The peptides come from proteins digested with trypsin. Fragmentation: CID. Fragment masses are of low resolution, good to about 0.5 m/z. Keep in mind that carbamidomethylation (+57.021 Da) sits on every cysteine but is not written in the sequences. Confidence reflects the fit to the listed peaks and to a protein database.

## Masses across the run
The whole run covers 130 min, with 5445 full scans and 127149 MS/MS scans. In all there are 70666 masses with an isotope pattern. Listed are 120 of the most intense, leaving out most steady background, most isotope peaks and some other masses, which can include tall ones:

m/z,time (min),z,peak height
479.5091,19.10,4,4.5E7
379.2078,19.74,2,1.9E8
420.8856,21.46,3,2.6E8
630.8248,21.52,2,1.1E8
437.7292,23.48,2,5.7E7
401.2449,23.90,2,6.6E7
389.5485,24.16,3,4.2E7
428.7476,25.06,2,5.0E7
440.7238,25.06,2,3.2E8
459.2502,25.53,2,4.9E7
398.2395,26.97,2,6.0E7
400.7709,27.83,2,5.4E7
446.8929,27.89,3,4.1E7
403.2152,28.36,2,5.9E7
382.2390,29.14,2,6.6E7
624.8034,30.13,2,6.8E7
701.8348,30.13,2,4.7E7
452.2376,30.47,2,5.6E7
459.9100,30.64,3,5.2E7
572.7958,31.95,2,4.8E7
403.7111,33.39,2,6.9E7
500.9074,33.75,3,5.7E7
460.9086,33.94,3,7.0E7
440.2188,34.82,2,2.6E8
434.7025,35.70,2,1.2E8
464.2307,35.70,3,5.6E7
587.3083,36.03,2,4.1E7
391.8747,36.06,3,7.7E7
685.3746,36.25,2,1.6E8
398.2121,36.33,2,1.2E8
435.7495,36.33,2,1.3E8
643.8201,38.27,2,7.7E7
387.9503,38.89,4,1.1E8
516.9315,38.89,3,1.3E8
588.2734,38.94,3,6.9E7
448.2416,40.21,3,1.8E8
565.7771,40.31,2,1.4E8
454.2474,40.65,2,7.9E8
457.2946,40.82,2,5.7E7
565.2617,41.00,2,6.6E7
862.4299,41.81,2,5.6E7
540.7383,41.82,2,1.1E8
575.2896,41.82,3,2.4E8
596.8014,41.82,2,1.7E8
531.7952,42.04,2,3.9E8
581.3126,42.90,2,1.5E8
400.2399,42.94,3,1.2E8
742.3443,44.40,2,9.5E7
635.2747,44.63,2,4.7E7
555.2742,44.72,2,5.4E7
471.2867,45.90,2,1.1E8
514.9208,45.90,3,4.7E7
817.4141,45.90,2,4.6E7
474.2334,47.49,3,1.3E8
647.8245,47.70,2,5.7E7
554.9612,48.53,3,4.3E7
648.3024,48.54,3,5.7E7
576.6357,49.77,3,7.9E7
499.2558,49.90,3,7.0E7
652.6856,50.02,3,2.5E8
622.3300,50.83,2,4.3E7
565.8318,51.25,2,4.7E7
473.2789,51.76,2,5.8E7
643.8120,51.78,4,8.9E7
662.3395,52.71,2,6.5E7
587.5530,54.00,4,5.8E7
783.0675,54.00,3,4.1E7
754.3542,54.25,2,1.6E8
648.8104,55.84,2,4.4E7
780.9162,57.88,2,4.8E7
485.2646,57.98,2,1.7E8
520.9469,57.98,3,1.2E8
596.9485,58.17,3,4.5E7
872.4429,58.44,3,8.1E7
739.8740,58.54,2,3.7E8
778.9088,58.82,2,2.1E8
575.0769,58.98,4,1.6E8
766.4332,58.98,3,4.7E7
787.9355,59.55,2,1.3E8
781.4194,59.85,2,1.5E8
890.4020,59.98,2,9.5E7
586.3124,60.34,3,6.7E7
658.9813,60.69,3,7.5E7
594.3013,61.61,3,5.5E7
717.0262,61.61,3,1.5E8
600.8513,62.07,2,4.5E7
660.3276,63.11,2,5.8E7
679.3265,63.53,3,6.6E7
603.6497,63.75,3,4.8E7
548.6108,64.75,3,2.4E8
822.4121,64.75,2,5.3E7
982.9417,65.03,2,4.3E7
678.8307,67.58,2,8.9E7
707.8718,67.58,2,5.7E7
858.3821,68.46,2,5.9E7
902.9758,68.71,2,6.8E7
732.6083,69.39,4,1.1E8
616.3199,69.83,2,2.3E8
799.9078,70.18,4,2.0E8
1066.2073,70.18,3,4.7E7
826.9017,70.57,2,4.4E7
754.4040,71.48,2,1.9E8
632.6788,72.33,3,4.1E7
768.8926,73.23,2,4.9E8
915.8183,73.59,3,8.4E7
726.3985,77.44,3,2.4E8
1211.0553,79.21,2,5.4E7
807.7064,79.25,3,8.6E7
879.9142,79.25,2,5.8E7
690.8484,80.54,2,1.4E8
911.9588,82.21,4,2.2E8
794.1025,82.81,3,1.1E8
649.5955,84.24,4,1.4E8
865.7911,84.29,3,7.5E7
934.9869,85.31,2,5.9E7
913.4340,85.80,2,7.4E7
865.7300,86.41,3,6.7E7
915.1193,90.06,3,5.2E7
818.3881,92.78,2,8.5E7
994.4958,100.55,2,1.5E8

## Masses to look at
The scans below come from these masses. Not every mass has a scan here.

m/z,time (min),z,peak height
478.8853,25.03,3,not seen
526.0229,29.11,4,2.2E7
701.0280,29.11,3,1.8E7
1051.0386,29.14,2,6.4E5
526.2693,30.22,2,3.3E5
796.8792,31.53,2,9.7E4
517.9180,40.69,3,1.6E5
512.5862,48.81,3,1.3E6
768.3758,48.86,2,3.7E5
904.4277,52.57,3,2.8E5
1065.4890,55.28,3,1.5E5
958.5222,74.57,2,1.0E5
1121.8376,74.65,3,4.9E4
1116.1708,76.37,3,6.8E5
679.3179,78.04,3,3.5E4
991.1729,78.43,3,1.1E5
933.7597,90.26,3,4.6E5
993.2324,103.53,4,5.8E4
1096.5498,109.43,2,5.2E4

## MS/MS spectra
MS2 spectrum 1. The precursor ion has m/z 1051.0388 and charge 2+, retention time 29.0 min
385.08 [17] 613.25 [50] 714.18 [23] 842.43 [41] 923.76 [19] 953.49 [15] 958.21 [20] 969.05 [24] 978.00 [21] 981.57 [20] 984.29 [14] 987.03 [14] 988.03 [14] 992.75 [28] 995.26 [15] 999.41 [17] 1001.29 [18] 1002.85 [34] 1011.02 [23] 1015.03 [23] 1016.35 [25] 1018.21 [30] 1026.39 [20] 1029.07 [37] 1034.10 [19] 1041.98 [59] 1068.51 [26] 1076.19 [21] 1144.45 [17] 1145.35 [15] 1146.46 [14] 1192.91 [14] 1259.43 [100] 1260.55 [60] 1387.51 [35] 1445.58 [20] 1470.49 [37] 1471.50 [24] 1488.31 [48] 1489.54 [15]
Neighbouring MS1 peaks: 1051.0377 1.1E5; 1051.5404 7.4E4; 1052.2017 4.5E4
Rank 1: IRDQMAATEQDKTPLQQK - fairly high
Annotation:
385.08 [17](b3+) 613.25 [50](y5+) 714.18 [23](y6+) 842.43 [41](y7+) 923.76 [19](?) 953.49 [15](?) 958.21 [20](?) 969.05 [24](?) 978.00 [21](b17++) 981.57 [20](?) 984.29 [14](?) 987.03 [14](?) 988.03 [14](?) 992.75 [28](?) 995.26 [15](?) 999.41 [17](b9-NH3+) 1001.29 [18](?) 1002.85 [34](?) 1011.02 [23](?) 1015.03 [23](?) 1016.35 [25](b9+) 1018.21 [30](?) 1026.39 [20](?) 1029.07 [37](?) 1034.10 [19](?) 1041.98 [59](precursor-H2O++) 1068.51 [26](y9-NH3+) 1076.19 [21](?) 1144.45 [17](b10+) 1145.35 [15](b10+ isotope) 1146.46 [14](?) 1192.91 [14](?) 1259.43 [100](b11+) 1260.55 [60](b11+ isotope) 1387.51 [35](b12+) 1445.58 [20](?) 1470.49 [37](b13-H2O+) 1471.50 [24](b13-H2O+ isotope) 1488.31 [48](?) 1489.54 [15](?)

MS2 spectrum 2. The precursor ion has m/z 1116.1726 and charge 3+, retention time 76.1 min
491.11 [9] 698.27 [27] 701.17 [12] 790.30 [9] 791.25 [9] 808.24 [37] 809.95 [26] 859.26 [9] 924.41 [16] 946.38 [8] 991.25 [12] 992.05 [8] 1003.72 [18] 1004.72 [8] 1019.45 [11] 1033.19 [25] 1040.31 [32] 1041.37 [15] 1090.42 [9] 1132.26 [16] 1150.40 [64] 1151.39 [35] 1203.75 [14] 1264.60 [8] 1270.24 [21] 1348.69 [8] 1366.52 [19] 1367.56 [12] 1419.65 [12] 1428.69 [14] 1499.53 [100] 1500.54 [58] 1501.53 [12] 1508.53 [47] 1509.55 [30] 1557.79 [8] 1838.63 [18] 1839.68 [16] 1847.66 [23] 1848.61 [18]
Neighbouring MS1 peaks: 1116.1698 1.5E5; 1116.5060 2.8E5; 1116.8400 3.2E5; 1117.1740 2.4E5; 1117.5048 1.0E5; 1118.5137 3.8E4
Rank 1: LYQSAGGMPGGMPGGFPGGGAPPSGGASSGPTIEEVD - fairly high
Annotation:
491.11 [9](y4+) 698.27 [27](?) 701.17 [12](?) 790.30 [9](b8-H2O+) 791.25 [9](b8-NH3+) 808.24 [37](b8+) 809.95 [26](?) 859.26 [9](y8+) 924.41 [16](b21++) 946.38 [8](y9+) 991.25 [12](a11+) 992.05 [8](?) 1003.72 [18](?) 1004.72 [8](?) 1019.45 [11](b11+) 1033.19 [25](y10+) 1040.31 [32](?) 1041.37 [15](?) 1090.42 [9](?) 1132.26 [16](b12-H2O+) 1150.40 [64](b12+) 1151.39 [35](b12+ isotope) 1203.75 [14](?) 1264.60 [8](?) 1270.24 [21](?) 1348.69 [8](?) 1366.52 [19](?) 1367.56 [12](?) 1419.65 [12](b33-H2O++) 1428.69 [14](b33++) 1499.53 [100](y16+) 1500.54 [58](y16+ isotope) 1501.53 [12](?) 1508.53 [47](b16+) 1509.55 [30](b16+ isotope) 1557.79 [8](b35++) 1838.63 [18](y21+) 1839.68 [16](y21+ isotope) 1847.66 [23](b21+) 1848.61 [18](b21+ isotope)

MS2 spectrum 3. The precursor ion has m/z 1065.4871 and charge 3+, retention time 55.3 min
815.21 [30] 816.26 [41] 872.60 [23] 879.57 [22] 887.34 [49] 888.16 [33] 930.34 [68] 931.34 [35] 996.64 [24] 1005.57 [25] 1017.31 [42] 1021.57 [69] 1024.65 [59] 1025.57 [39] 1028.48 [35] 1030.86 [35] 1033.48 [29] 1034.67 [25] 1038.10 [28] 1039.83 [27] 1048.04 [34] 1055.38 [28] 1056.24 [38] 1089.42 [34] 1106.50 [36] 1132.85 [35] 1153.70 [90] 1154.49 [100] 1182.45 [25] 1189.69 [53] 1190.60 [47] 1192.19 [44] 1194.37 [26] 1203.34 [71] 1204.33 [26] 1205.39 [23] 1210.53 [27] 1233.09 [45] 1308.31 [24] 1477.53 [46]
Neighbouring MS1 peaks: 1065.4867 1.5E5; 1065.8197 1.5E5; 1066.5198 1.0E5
Rank 1: KEENEVSAPAPPPEEWSLGESPAGGEEQDK at M+1 - fairly high
Annotation:
815.21 [30](y8-H2O+) 816.26 [41](b7+) 872.60 [23](?) 879.57 [22](?) 887.34 [49](b8+) 888.16 [33](b8+ isotope) 930.34 [68](y9+) 931.34 [35](y9+ isotope) 996.64 [24](?) 1005.57 [25](?) 1017.31 [42](y10+) 1021.57 [69](y19++) 1024.65 [59](b19++) 1025.57 [39](?) 1028.48 [35](?) 1030.86 [35](?) 1033.48 [29](?) 1034.67 [25](?) 1038.10 [28](?) 1039.83 [27](?) 1048.04 [34](?) 1055.38 [28](b10+) 1056.24 [38](?) 1089.42 [34](b20++) 1106.50 [36](?) 1132.85 [35](b21++) 1153.70 [90](?) 1154.49 [100](y22++) 1182.45 [25](?) 1189.69 [53](y23++) 1190.60 [47](?) 1192.19 [44](?) 1194.37 [26](?) 1203.34 [71](y12+) 1204.33 [26](y12+ isotope) 1205.39 [23](?) 1210.53 [27](?) 1233.09 [45](y24++) 1308.31 [24](?) 1477.53 [46](?)

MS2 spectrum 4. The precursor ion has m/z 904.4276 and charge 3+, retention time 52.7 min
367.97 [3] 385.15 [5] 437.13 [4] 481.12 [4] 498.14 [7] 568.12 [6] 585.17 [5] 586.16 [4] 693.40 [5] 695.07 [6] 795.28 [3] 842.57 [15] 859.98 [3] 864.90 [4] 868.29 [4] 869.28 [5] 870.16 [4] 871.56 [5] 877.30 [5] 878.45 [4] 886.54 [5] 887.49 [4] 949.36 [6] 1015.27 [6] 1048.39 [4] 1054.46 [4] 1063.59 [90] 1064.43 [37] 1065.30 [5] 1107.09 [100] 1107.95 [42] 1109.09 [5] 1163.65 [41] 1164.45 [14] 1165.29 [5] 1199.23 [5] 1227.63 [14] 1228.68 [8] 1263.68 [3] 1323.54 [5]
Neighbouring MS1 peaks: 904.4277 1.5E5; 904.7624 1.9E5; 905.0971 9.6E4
Rank 1: NAAGAISPPSEPSDAITCRDDLEAPR at M+1 - very low
Annotation:
367.97 [3](b5-NH3+) 385.15 [5](b5+) 437.13 [4](?) 481.12 [4](b6-NH3+) 498.14 [7](b6+) 568.12 [6](?) 585.17 [5](?) 586.16 [4](?) 693.40 [5](?) 695.07 [6](?) 795.28 [3](?) 842.57 [15](y24+++) 859.98 [3](?) 864.90 [4](?) 868.29 [4](?) 869.28 [5](?) 870.16 [4](?) 871.56 [5](?) 877.30 [5](?) 878.45 [4](?) 886.54 [5](?) 887.49 [4](?) 949.36 [6](?) 1015.27 [6](?) 1048.39 [4](?) 1054.46 [4](?) 1063.59 [90](y19++ or b21++) 1064.43 [37](?) 1065.30 [5](?) 1107.09 [100](y20++) 1107.95 [42](?) 1109.09 [5](?) 1163.65 [41](y21++) 1164.45 [14](?) 1165.29 [5](?) 1199.23 [5](y22++) 1227.63 [14](y23++) 1228.68 [8](?) 1263.68 [3](?) 1323.54 [5](?)

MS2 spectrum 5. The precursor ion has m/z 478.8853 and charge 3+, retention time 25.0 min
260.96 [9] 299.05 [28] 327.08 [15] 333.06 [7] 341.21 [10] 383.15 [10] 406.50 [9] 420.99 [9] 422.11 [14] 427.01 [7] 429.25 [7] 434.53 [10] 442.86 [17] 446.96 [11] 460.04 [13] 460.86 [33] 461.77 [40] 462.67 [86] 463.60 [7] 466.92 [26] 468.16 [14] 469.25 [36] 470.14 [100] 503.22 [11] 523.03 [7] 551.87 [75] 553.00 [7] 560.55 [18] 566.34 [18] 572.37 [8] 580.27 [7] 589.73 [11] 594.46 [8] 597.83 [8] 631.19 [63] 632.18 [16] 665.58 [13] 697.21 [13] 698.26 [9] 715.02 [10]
Rank 1: DGCGLETAAGN(+0.98)GRR - very low
Annotation:
260.96 [9](?) 299.05 [28](?) 327.08 [15](?) 333.06 [7](b3+) 341.21 [10](?) 383.15 [10](?) 406.50 [9](?) 420.99 [9](?) 422.11 [14](?) 427.01 [7](?) 429.25 [7](b9-H2O++) 434.53 [10](?) 442.86 [17](?) 446.96 [11](?) 460.04 [13](?) 460.86 [33](?) 461.77 [40](?) 462.67 [86](?) 463.60 [7](?) 466.92 [26](y9++ or b10++) 468.16 [14](?) 469.25 [36](?) 470.14 [100](?) 503.22 [11](y4+ or b5+) 523.03 [7](?) 551.87 [75](y11++) 553.00 [7](?) 560.55 [18](?) 566.34 [18](?) 572.37 [8](?) 580.27 [7](?) 589.73 [11](?) 594.46 [8](?) 597.83 [8](?) 631.19 [63](y6+) 632.18 [16](?) 665.58 [13](?) 697.21 [13](?) 698.26 [9](?) 715.02 [10](?)

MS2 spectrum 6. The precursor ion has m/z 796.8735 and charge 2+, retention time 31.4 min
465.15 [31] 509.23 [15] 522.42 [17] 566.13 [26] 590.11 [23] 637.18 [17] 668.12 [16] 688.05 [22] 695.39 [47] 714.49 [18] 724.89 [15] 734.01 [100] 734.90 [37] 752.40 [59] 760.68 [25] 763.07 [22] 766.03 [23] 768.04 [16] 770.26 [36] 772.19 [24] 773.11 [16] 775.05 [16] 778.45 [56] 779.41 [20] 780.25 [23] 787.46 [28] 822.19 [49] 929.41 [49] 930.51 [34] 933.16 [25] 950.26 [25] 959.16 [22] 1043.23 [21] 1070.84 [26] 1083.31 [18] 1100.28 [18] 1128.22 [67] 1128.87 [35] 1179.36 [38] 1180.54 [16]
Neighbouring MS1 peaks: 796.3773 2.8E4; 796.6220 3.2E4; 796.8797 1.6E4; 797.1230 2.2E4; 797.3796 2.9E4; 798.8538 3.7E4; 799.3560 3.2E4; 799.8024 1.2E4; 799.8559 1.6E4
Rank 1: VDVVGATQGQAGSCSR at M+1 - low
Annotation:
465.15 [31](?) 509.23 [15](y4+) 522.42 [17](?) 566.13 [26](y5+) 590.11 [23](y12++) 637.18 [17](y6+) 668.12 [16](?) 688.05 [22](?) 695.39 [47](?) 714.49 [18](?) 724.89 [15](?) 734.01 [100](?) 734.90 [37](?) 752.40 [59](?) 760.68 [25](?) 763.07 [22](?) 766.03 [23](?) 768.04 [16](?) 770.26 [36](b8+) 772.19 [24](?) 773.11 [16](?) 775.05 [16](?) 778.45 [56](?) 779.41 [20](?) 780.25 [23](?) 787.46 [28](precursor-H2O++) 822.19 [49](y8+) 929.41 [49](?) 930.51 [34](?) 933.16 [25](?) 950.26 [25](y9+) 959.16 [22](?) 1043.23 [21](?) 1070.84 [26](?) 1083.31 [18](b12+) 1100.28 [18](?) 1128.22 [67](?) 1128.87 [35](?) 1179.36 [38](y12+) 1180.54 [16](y12+ isotope)

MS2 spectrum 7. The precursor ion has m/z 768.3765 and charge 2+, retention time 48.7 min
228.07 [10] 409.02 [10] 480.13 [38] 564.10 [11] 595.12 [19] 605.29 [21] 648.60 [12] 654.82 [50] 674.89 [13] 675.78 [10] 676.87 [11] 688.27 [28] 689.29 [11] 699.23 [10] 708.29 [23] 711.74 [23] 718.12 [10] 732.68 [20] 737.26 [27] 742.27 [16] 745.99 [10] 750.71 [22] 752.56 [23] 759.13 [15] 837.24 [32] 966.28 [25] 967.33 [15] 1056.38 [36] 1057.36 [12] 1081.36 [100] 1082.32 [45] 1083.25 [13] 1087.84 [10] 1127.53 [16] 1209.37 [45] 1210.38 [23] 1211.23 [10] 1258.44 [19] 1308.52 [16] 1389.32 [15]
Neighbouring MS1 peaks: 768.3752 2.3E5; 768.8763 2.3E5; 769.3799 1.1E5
Rank 1: LNVKN(+0.98)EELDAMMK - fairly high
Annotation:
228.07 [10](b2+) 409.02 [10](y3+) 480.13 [38](y4+) 564.10 [11](?) 595.12 [19](y5+) 605.29 [21](y10++) 648.60 [12](?) 654.82 [50](y11++) 674.89 [13](?) 675.78 [10](?) 676.87 [11](?) 688.27 [28](?) 689.29 [11](?) 699.23 [10](b6+) 708.29 [23](y6+) 711.74 [23](y12++) 718.12 [10](?) 732.68 [20](?) 737.26 [27](?) 742.27 [16](?) 745.99 [10](?) 750.71 [22](?) 752.56 [23](?) 759.13 [15](precursor-H2O++) 837.24 [32](y7+) 966.28 [25](y8+) 967.33 [15](y8+ isotope) 1056.38 [36](b9+) 1057.36 [12](b9+ isotope) 1081.36 [100](y9+) 1082.32 [45](y9+ isotope) 1083.25 [13](?) 1087.84 [10](?) 1127.53 [16](b10+) 1209.37 [45](y10+) 1210.38 [23](y10+ isotope) 1211.23 [10](?) 1258.44 [19](b11+) 1308.52 [16](y11+) 1389.32 [15](?)

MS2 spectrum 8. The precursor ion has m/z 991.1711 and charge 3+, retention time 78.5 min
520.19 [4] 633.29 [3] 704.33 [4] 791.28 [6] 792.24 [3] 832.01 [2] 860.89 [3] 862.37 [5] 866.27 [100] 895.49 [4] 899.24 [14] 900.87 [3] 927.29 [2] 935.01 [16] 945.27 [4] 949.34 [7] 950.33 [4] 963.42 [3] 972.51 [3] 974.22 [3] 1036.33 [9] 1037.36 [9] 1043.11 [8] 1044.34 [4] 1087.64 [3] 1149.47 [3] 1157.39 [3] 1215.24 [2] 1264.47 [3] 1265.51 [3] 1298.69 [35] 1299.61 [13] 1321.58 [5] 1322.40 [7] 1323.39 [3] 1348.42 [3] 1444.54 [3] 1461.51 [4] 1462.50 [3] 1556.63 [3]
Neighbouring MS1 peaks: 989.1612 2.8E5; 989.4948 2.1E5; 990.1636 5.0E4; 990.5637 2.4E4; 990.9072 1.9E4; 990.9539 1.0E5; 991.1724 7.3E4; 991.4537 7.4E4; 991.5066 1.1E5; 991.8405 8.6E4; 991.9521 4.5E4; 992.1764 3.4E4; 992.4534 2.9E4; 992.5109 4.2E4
Rank 1: not identified

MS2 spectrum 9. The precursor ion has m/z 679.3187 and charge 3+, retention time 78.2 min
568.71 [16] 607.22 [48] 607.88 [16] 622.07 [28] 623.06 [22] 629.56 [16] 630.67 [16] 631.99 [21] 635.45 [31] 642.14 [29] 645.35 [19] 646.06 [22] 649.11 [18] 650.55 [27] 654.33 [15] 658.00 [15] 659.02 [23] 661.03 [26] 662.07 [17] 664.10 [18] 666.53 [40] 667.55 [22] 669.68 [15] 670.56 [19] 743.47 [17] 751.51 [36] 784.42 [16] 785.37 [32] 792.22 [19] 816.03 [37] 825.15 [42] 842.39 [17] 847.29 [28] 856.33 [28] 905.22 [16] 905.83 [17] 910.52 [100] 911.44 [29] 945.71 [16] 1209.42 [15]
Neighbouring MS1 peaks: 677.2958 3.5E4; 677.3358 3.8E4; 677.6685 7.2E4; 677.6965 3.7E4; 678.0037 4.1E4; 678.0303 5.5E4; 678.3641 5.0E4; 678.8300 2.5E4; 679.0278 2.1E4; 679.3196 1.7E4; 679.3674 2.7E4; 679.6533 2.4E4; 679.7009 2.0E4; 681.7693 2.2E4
Rank 1: SSNVFSMFDQTQIQEFK - fairly high
Annotation:
568.71 [16](y9++) 607.22 [48](?) 607.88 [16](?) 622.07 [28](b6+) 623.06 [22](?) 629.56 [16](?) 630.67 [16](?) 631.99 [21](?) 635.45 [31](?) 642.14 [29](y10++) 645.35 [19](?) 646.06 [22](?) 649.11 [18](?) 650.55 [27](?) 654.33 [15](?) 658.00 [15](?) 659.02 [23](?) 661.03 [26](?) 662.07 [17](?) 664.10 [18](y5+) 666.53 [40](?) 667.55 [22](?) 669.68 [15](?) 670.56 [19](?) 743.47 [17](b13++) 751.51 [36](y12++) 784.42 [16](?) 785.37 [32](?) 792.22 [19](y6+) 816.03 [37](?) 825.15 [42](y13++) 842.39 [17](?) 847.29 [28](?) 856.33 [28](?) 905.22 [16](?) 905.83 [17](?) 910.52 [100](?) 911.44 [29](?) 945.71 [16](?) 1209.42 [15](?)

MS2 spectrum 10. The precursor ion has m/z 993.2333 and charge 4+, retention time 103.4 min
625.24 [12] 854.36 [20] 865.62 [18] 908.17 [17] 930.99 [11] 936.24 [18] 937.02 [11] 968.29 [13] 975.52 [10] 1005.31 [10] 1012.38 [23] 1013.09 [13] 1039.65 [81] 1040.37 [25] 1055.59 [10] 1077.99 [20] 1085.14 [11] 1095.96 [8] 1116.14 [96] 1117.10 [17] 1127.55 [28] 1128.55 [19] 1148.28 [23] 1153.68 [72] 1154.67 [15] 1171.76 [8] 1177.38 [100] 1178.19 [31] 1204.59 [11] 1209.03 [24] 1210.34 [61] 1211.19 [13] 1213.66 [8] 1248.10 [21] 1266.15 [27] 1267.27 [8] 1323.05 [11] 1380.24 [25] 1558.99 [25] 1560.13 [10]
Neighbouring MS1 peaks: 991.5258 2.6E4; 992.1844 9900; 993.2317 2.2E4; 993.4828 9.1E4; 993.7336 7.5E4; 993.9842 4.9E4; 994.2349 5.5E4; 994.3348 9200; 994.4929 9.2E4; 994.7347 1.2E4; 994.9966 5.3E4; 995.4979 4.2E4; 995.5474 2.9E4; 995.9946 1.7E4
Rank 1: VEIVAINDPFIDLNYMVYMFQYDSTHGKFN(+0.98)GTVK - medium / VEIVAINDPFIDLNYMVYMFQ(+0.98)YDSTHGKFNGTVK - very low
Localization is not certain.
Annotation (best match):
625.24 [12](b6+) 854.36 [20](b8+) 865.62 [18](y15++) 908.17 [17](?) 930.99 [11](y16++) 936.24 [18](?) 937.02 [11](?) 968.29 [13](?) 975.52 [10](?) 1005.31 [10](?) 1012.38 [23](y17++) 1013.09 [13](?) 1039.65 [81](y26+++) 1040.37 [25](?) 1055.59 [10](b18++) 1077.99 [20](y27+++) 1085.14 [11](?) 1095.96 [8](?) 1116.14 [96](y28+++) 1117.10 [17](?) 1127.55 [28](y19++) 1128.55 [19](?) 1148.28 [23](?) 1153.68 [72](y29+++) 1154.67 [15](?) 1171.76 [8](?) 1177.38 [100](y30+++) 1178.19 [31](?) 1204.59 [11](?) 1209.03 [24](y20++) 1210.34 [61](y31+++) 1211.19 [13](?) 1213.66 [8](?) 1248.10 [21](y32+++) 1266.15 [27](y21++) 1267.27 [8](?) 1323.05 [11](y22++) 1380.24 [25](y23++) 1558.99 [25](y26++) 1560.13 [10](?)

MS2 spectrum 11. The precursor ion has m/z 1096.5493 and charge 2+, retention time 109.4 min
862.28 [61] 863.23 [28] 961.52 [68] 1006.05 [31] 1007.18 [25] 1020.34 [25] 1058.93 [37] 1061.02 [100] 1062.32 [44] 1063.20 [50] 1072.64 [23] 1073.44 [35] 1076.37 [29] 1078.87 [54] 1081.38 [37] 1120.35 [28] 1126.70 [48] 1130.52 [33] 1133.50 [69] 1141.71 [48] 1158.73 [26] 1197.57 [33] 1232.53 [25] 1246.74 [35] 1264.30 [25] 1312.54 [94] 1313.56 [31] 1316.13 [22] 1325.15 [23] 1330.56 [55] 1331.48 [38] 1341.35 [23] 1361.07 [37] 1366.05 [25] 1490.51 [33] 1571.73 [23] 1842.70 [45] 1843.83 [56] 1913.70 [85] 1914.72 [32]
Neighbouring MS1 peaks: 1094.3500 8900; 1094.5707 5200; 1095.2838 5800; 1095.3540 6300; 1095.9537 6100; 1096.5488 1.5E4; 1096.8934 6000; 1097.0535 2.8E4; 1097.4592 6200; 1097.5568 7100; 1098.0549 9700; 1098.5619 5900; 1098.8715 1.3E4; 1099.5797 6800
Rank 1: FGEGLLEAELASLCPAAIAPY - fairly high
Annotation:
862.28 [61](y8+) 863.23 [28](y8+ isotope) 961.52 [68](?) 1006.05 [31](?) 1007.18 [25](?) 1020.34 [25](?) 1058.93 [37](?) 1061.02 [100](?) 1062.32 [44](y10+) 1063.20 [50](?) 1072.64 [23](?) 1073.44 [35](?) 1076.37 [29](?) 1078.87 [54](?) 1081.38 [37](?) 1120.35 [28](?) 1126.70 [48](?) 1130.52 [33](b11+) 1133.50 [69](y11+) 1141.71 [48](?) 1158.73 [26](?) 1197.57 [33](?) 1232.53 [25](?) 1246.74 [35](y12+) 1264.30 [25](?) 1312.54 [94](b13-H2O+) 1313.56 [31](b13-H2O+ isotope) 1316.13 [22](?) 1325.15 [23](?) 1330.56 [55](b13+) 1331.48 [38](b13+ isotope) 1341.35 [23](?) 1361.07 [37](?) 1366.05 [25](?) 1490.51 [33](b14+) 1571.73 [23](?) 1842.70 [45](b18+) 1843.83 [56](b18+ isotope) 1913.70 [85](b19+) 1914.72 [32](b19+ isotope)

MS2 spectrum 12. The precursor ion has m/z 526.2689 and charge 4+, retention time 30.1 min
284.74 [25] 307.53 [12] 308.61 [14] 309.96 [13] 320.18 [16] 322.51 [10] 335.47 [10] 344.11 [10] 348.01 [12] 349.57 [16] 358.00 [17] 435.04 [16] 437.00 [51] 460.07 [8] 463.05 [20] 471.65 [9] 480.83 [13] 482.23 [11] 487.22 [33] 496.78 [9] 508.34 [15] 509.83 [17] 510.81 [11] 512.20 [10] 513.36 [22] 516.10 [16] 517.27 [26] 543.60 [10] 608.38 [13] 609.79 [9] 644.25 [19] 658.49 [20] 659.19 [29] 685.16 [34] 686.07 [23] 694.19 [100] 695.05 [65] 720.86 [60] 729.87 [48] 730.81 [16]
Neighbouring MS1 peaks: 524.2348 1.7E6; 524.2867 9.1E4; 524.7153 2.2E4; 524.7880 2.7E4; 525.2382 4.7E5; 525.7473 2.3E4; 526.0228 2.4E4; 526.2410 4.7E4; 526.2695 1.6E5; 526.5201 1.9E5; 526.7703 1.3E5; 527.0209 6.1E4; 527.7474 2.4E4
Rank 1: IRDQMAATEQDKTPLQQ(+0.98)K - low / IRDQMAATEQDKTPLQ(+0.98)QK - very low / IRDQMAATEQ(+0.98)DKTPLQQK - very low
Localization is not certain.
Annotation (best match):
284.74 [25](?) 307.53 [12](?) 308.61 [14](?) 309.96 [13](?) 320.18 [16](?) 322.51 [10](?) 335.47 [10](?) 344.11 [10](?) 348.01 [12](?) 349.57 [16](?) 358.00 [17](?) 435.04 [16](?) 437.00 [51](?) 460.07 [8](?) 463.05 [20](?) 471.65 [9](?) 480.83 [13](?) 482.23 [11](?) 487.22 [33](y13+++) 496.78 [9](?) 508.34 [15](?) 509.83 [17](?) 510.81 [11](?) 512.20 [10](?) 513.36 [22](b4+) 516.10 [16](?) 517.27 [26](y4+) 543.60 [10](?) 608.38 [13](y10++) 609.79 [9](?) 644.25 [19](b5+) 658.49 [20](?) 659.19 [29](?) 685.16 [34](?) 686.07 [23](?) 694.19 [100](b12++ or y12++) 695.05 [65](?) 720.86 [60](?) 729.87 [48](y13++) 730.81 [16](?)

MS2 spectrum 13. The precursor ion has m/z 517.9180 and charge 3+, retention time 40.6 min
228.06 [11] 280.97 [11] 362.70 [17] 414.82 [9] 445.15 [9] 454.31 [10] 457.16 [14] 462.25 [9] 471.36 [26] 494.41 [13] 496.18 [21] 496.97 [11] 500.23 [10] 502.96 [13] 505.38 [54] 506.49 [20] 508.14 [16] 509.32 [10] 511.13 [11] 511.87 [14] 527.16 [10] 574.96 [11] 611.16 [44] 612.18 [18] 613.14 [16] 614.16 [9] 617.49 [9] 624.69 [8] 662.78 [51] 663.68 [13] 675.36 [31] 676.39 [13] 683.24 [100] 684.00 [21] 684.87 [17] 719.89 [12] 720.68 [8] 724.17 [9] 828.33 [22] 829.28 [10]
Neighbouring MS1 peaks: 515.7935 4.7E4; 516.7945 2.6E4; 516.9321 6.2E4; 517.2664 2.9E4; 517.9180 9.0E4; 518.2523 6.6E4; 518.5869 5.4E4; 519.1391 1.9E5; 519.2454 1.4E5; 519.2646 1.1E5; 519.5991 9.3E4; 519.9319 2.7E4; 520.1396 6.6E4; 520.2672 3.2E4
Compared with scan 7, the neutral mass is about 15.99 Da heavier. The peaks in common include scan 7's b2+. Moved by the same mass, divided by the ion's charge: scan 7's y4+ to 496.18, y5+ to 611.16, y6+ to 724.17, y11++ to 662.78, y12++ to 719.89.
Rank 1: LNVKN(+0.98)EELDAM(+15.99)MK - low / LNVKN(+0.98)EELDAMM(+15.99)K - very low
Localization is not certain.
Annotation (best match):
228.06 [11](b2+) 280.97 [11](?) 362.70 [17](y6++) 414.82 [9](b7++) 445.15 [9](?) 454.31 [10](?) 457.16 [14](?) 462.25 [9](?) 471.36 [26](b8++) 494.41 [13](?) 496.18 [21](y4+) 496.97 [11](?) 500.23 [10](?) 502.96 [13](?) 505.38 [54](?) 506.49 [20](?) 508.14 [16](?) 509.32 [10](?) 511.13 [11](?) 511.87 [14](precursor-H2O+++) 527.16 [10](?) 574.96 [11](?) 611.16 [44](y5+) 612.18 [18](y5+ isotope) 613.14 [16](?) 614.16 [9](?) 617.49 [9](?) 624.69 [8](?) 662.78 [51](y11++) 663.68 [13](?) 675.36 [31](?) 676.39 [13](?) 683.24 [100](?) 684.00 [21](?) 684.87 [17](?) 719.89 [12](y12++) 720.68 [8](?) 724.17 [9](y6+) 828.33 [22](b7+) 829.28 [10](b7+ isotope)

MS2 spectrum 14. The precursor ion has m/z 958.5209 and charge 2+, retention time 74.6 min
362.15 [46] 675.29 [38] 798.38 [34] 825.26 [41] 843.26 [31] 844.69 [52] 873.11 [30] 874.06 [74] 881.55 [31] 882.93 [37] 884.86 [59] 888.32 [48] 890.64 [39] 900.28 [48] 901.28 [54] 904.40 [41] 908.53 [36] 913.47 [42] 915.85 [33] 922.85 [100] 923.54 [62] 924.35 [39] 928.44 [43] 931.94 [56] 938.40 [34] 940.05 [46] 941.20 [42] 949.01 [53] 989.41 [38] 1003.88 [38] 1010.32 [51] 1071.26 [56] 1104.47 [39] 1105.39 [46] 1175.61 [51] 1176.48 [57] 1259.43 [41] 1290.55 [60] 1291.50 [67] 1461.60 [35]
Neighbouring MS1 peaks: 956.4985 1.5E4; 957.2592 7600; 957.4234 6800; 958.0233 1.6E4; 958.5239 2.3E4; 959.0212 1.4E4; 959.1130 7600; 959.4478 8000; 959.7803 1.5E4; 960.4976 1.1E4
Rank 1: IILDGLDADNTVTVIAGSK at M+1 - low
Annotation:
362.15 [46](y4+) 675.29 [38](y7+) 798.38 [34](?) 825.26 [41](?) 843.26 [31](?) 844.69 [52](?) 873.11 [30](?) 874.06 [74](?) 881.55 [31](?) 882.93 [37](?) 884.86 [59](?) 888.32 [48](?) 890.64 [39](?) 900.28 [48](?) 901.28 [54](?) 904.40 [41](?) 908.53 [36](?) 913.47 [42](?) 915.85 [33](?) 922.85 [100](?) 923.54 [62](?) 924.35 [39](?) 928.44 [43](?) 931.94 [56](?) 938.40 [34](?) 940.05 [46](?) 941.20 [42](?) 949.01 [53](precursor-H2O++) 989.41 [38](y10+) 1003.88 [38](?) 1010.32 [51](?) 1071.26 [56](?) 1104.47 [39](y11+) 1105.39 [46](?) 1175.61 [51](y12+) 1176.48 [57](?) 1259.43 [41](?) 1290.55 [60](y13+) 1291.50 [67](?) 1461.60 [35](?)

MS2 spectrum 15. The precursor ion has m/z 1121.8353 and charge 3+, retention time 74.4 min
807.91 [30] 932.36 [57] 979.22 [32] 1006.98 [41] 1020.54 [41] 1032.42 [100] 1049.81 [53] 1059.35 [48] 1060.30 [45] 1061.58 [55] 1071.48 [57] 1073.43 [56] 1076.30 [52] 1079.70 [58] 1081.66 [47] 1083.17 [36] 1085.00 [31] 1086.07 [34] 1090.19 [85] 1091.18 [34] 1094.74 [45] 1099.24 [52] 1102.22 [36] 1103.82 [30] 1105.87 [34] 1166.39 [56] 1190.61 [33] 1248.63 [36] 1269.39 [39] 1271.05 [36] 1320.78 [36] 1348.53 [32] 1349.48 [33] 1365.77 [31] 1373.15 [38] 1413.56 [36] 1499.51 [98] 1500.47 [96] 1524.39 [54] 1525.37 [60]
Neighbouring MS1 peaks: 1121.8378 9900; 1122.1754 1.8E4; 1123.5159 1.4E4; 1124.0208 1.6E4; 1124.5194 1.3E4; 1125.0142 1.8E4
Rank 1: no peptide assigned

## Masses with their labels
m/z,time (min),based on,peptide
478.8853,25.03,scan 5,DGCGLETAAGN(+0.98)GRR (only a guess)
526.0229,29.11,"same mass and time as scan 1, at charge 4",IRDQMAATEQDKTPLQQK
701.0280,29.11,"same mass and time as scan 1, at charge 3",IRDQMAATEQDKTPLQQK
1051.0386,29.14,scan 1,IRDQMAATEQDKTPLQQK
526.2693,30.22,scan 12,IRDQMAATEQDKTPLQQ(+0.98)K (site uncertain)
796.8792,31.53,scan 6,VDVVGATQGQAGSCSR at M+1 (uncertain)
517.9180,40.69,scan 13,LNVKN(+0.98)EELDAM(+15.99)MK (site uncertain)
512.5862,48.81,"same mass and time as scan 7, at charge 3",LNVKN(+0.98)EELDAMMK
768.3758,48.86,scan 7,LNVKN(+0.98)EELDAMMK
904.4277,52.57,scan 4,NAAGAISPPSEPSDAITCRDDLEAPR at M+1 (only a guess)
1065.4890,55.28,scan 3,KEENEVSAPAPPPEEWSLGESPAGGEEQDK at M+1
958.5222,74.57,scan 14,IILDGLDADNTVTVIAGSK at M+1 (uncertain)
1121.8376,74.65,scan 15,unlabelled
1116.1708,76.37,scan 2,LYQSAGGMPGGMPGGFPGGGAPPSGGASSGPTIEEVD
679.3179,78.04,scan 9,SSNVFSMFDQTQIQEFK
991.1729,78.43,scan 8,unlabelled
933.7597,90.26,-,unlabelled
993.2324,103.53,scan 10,VEIVAINDPFIDLNYMVYMFQYDSTHGKFN(+0.98)GTVK (uncertain)
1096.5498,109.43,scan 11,FGEGLLEAELASLCPAAIAPY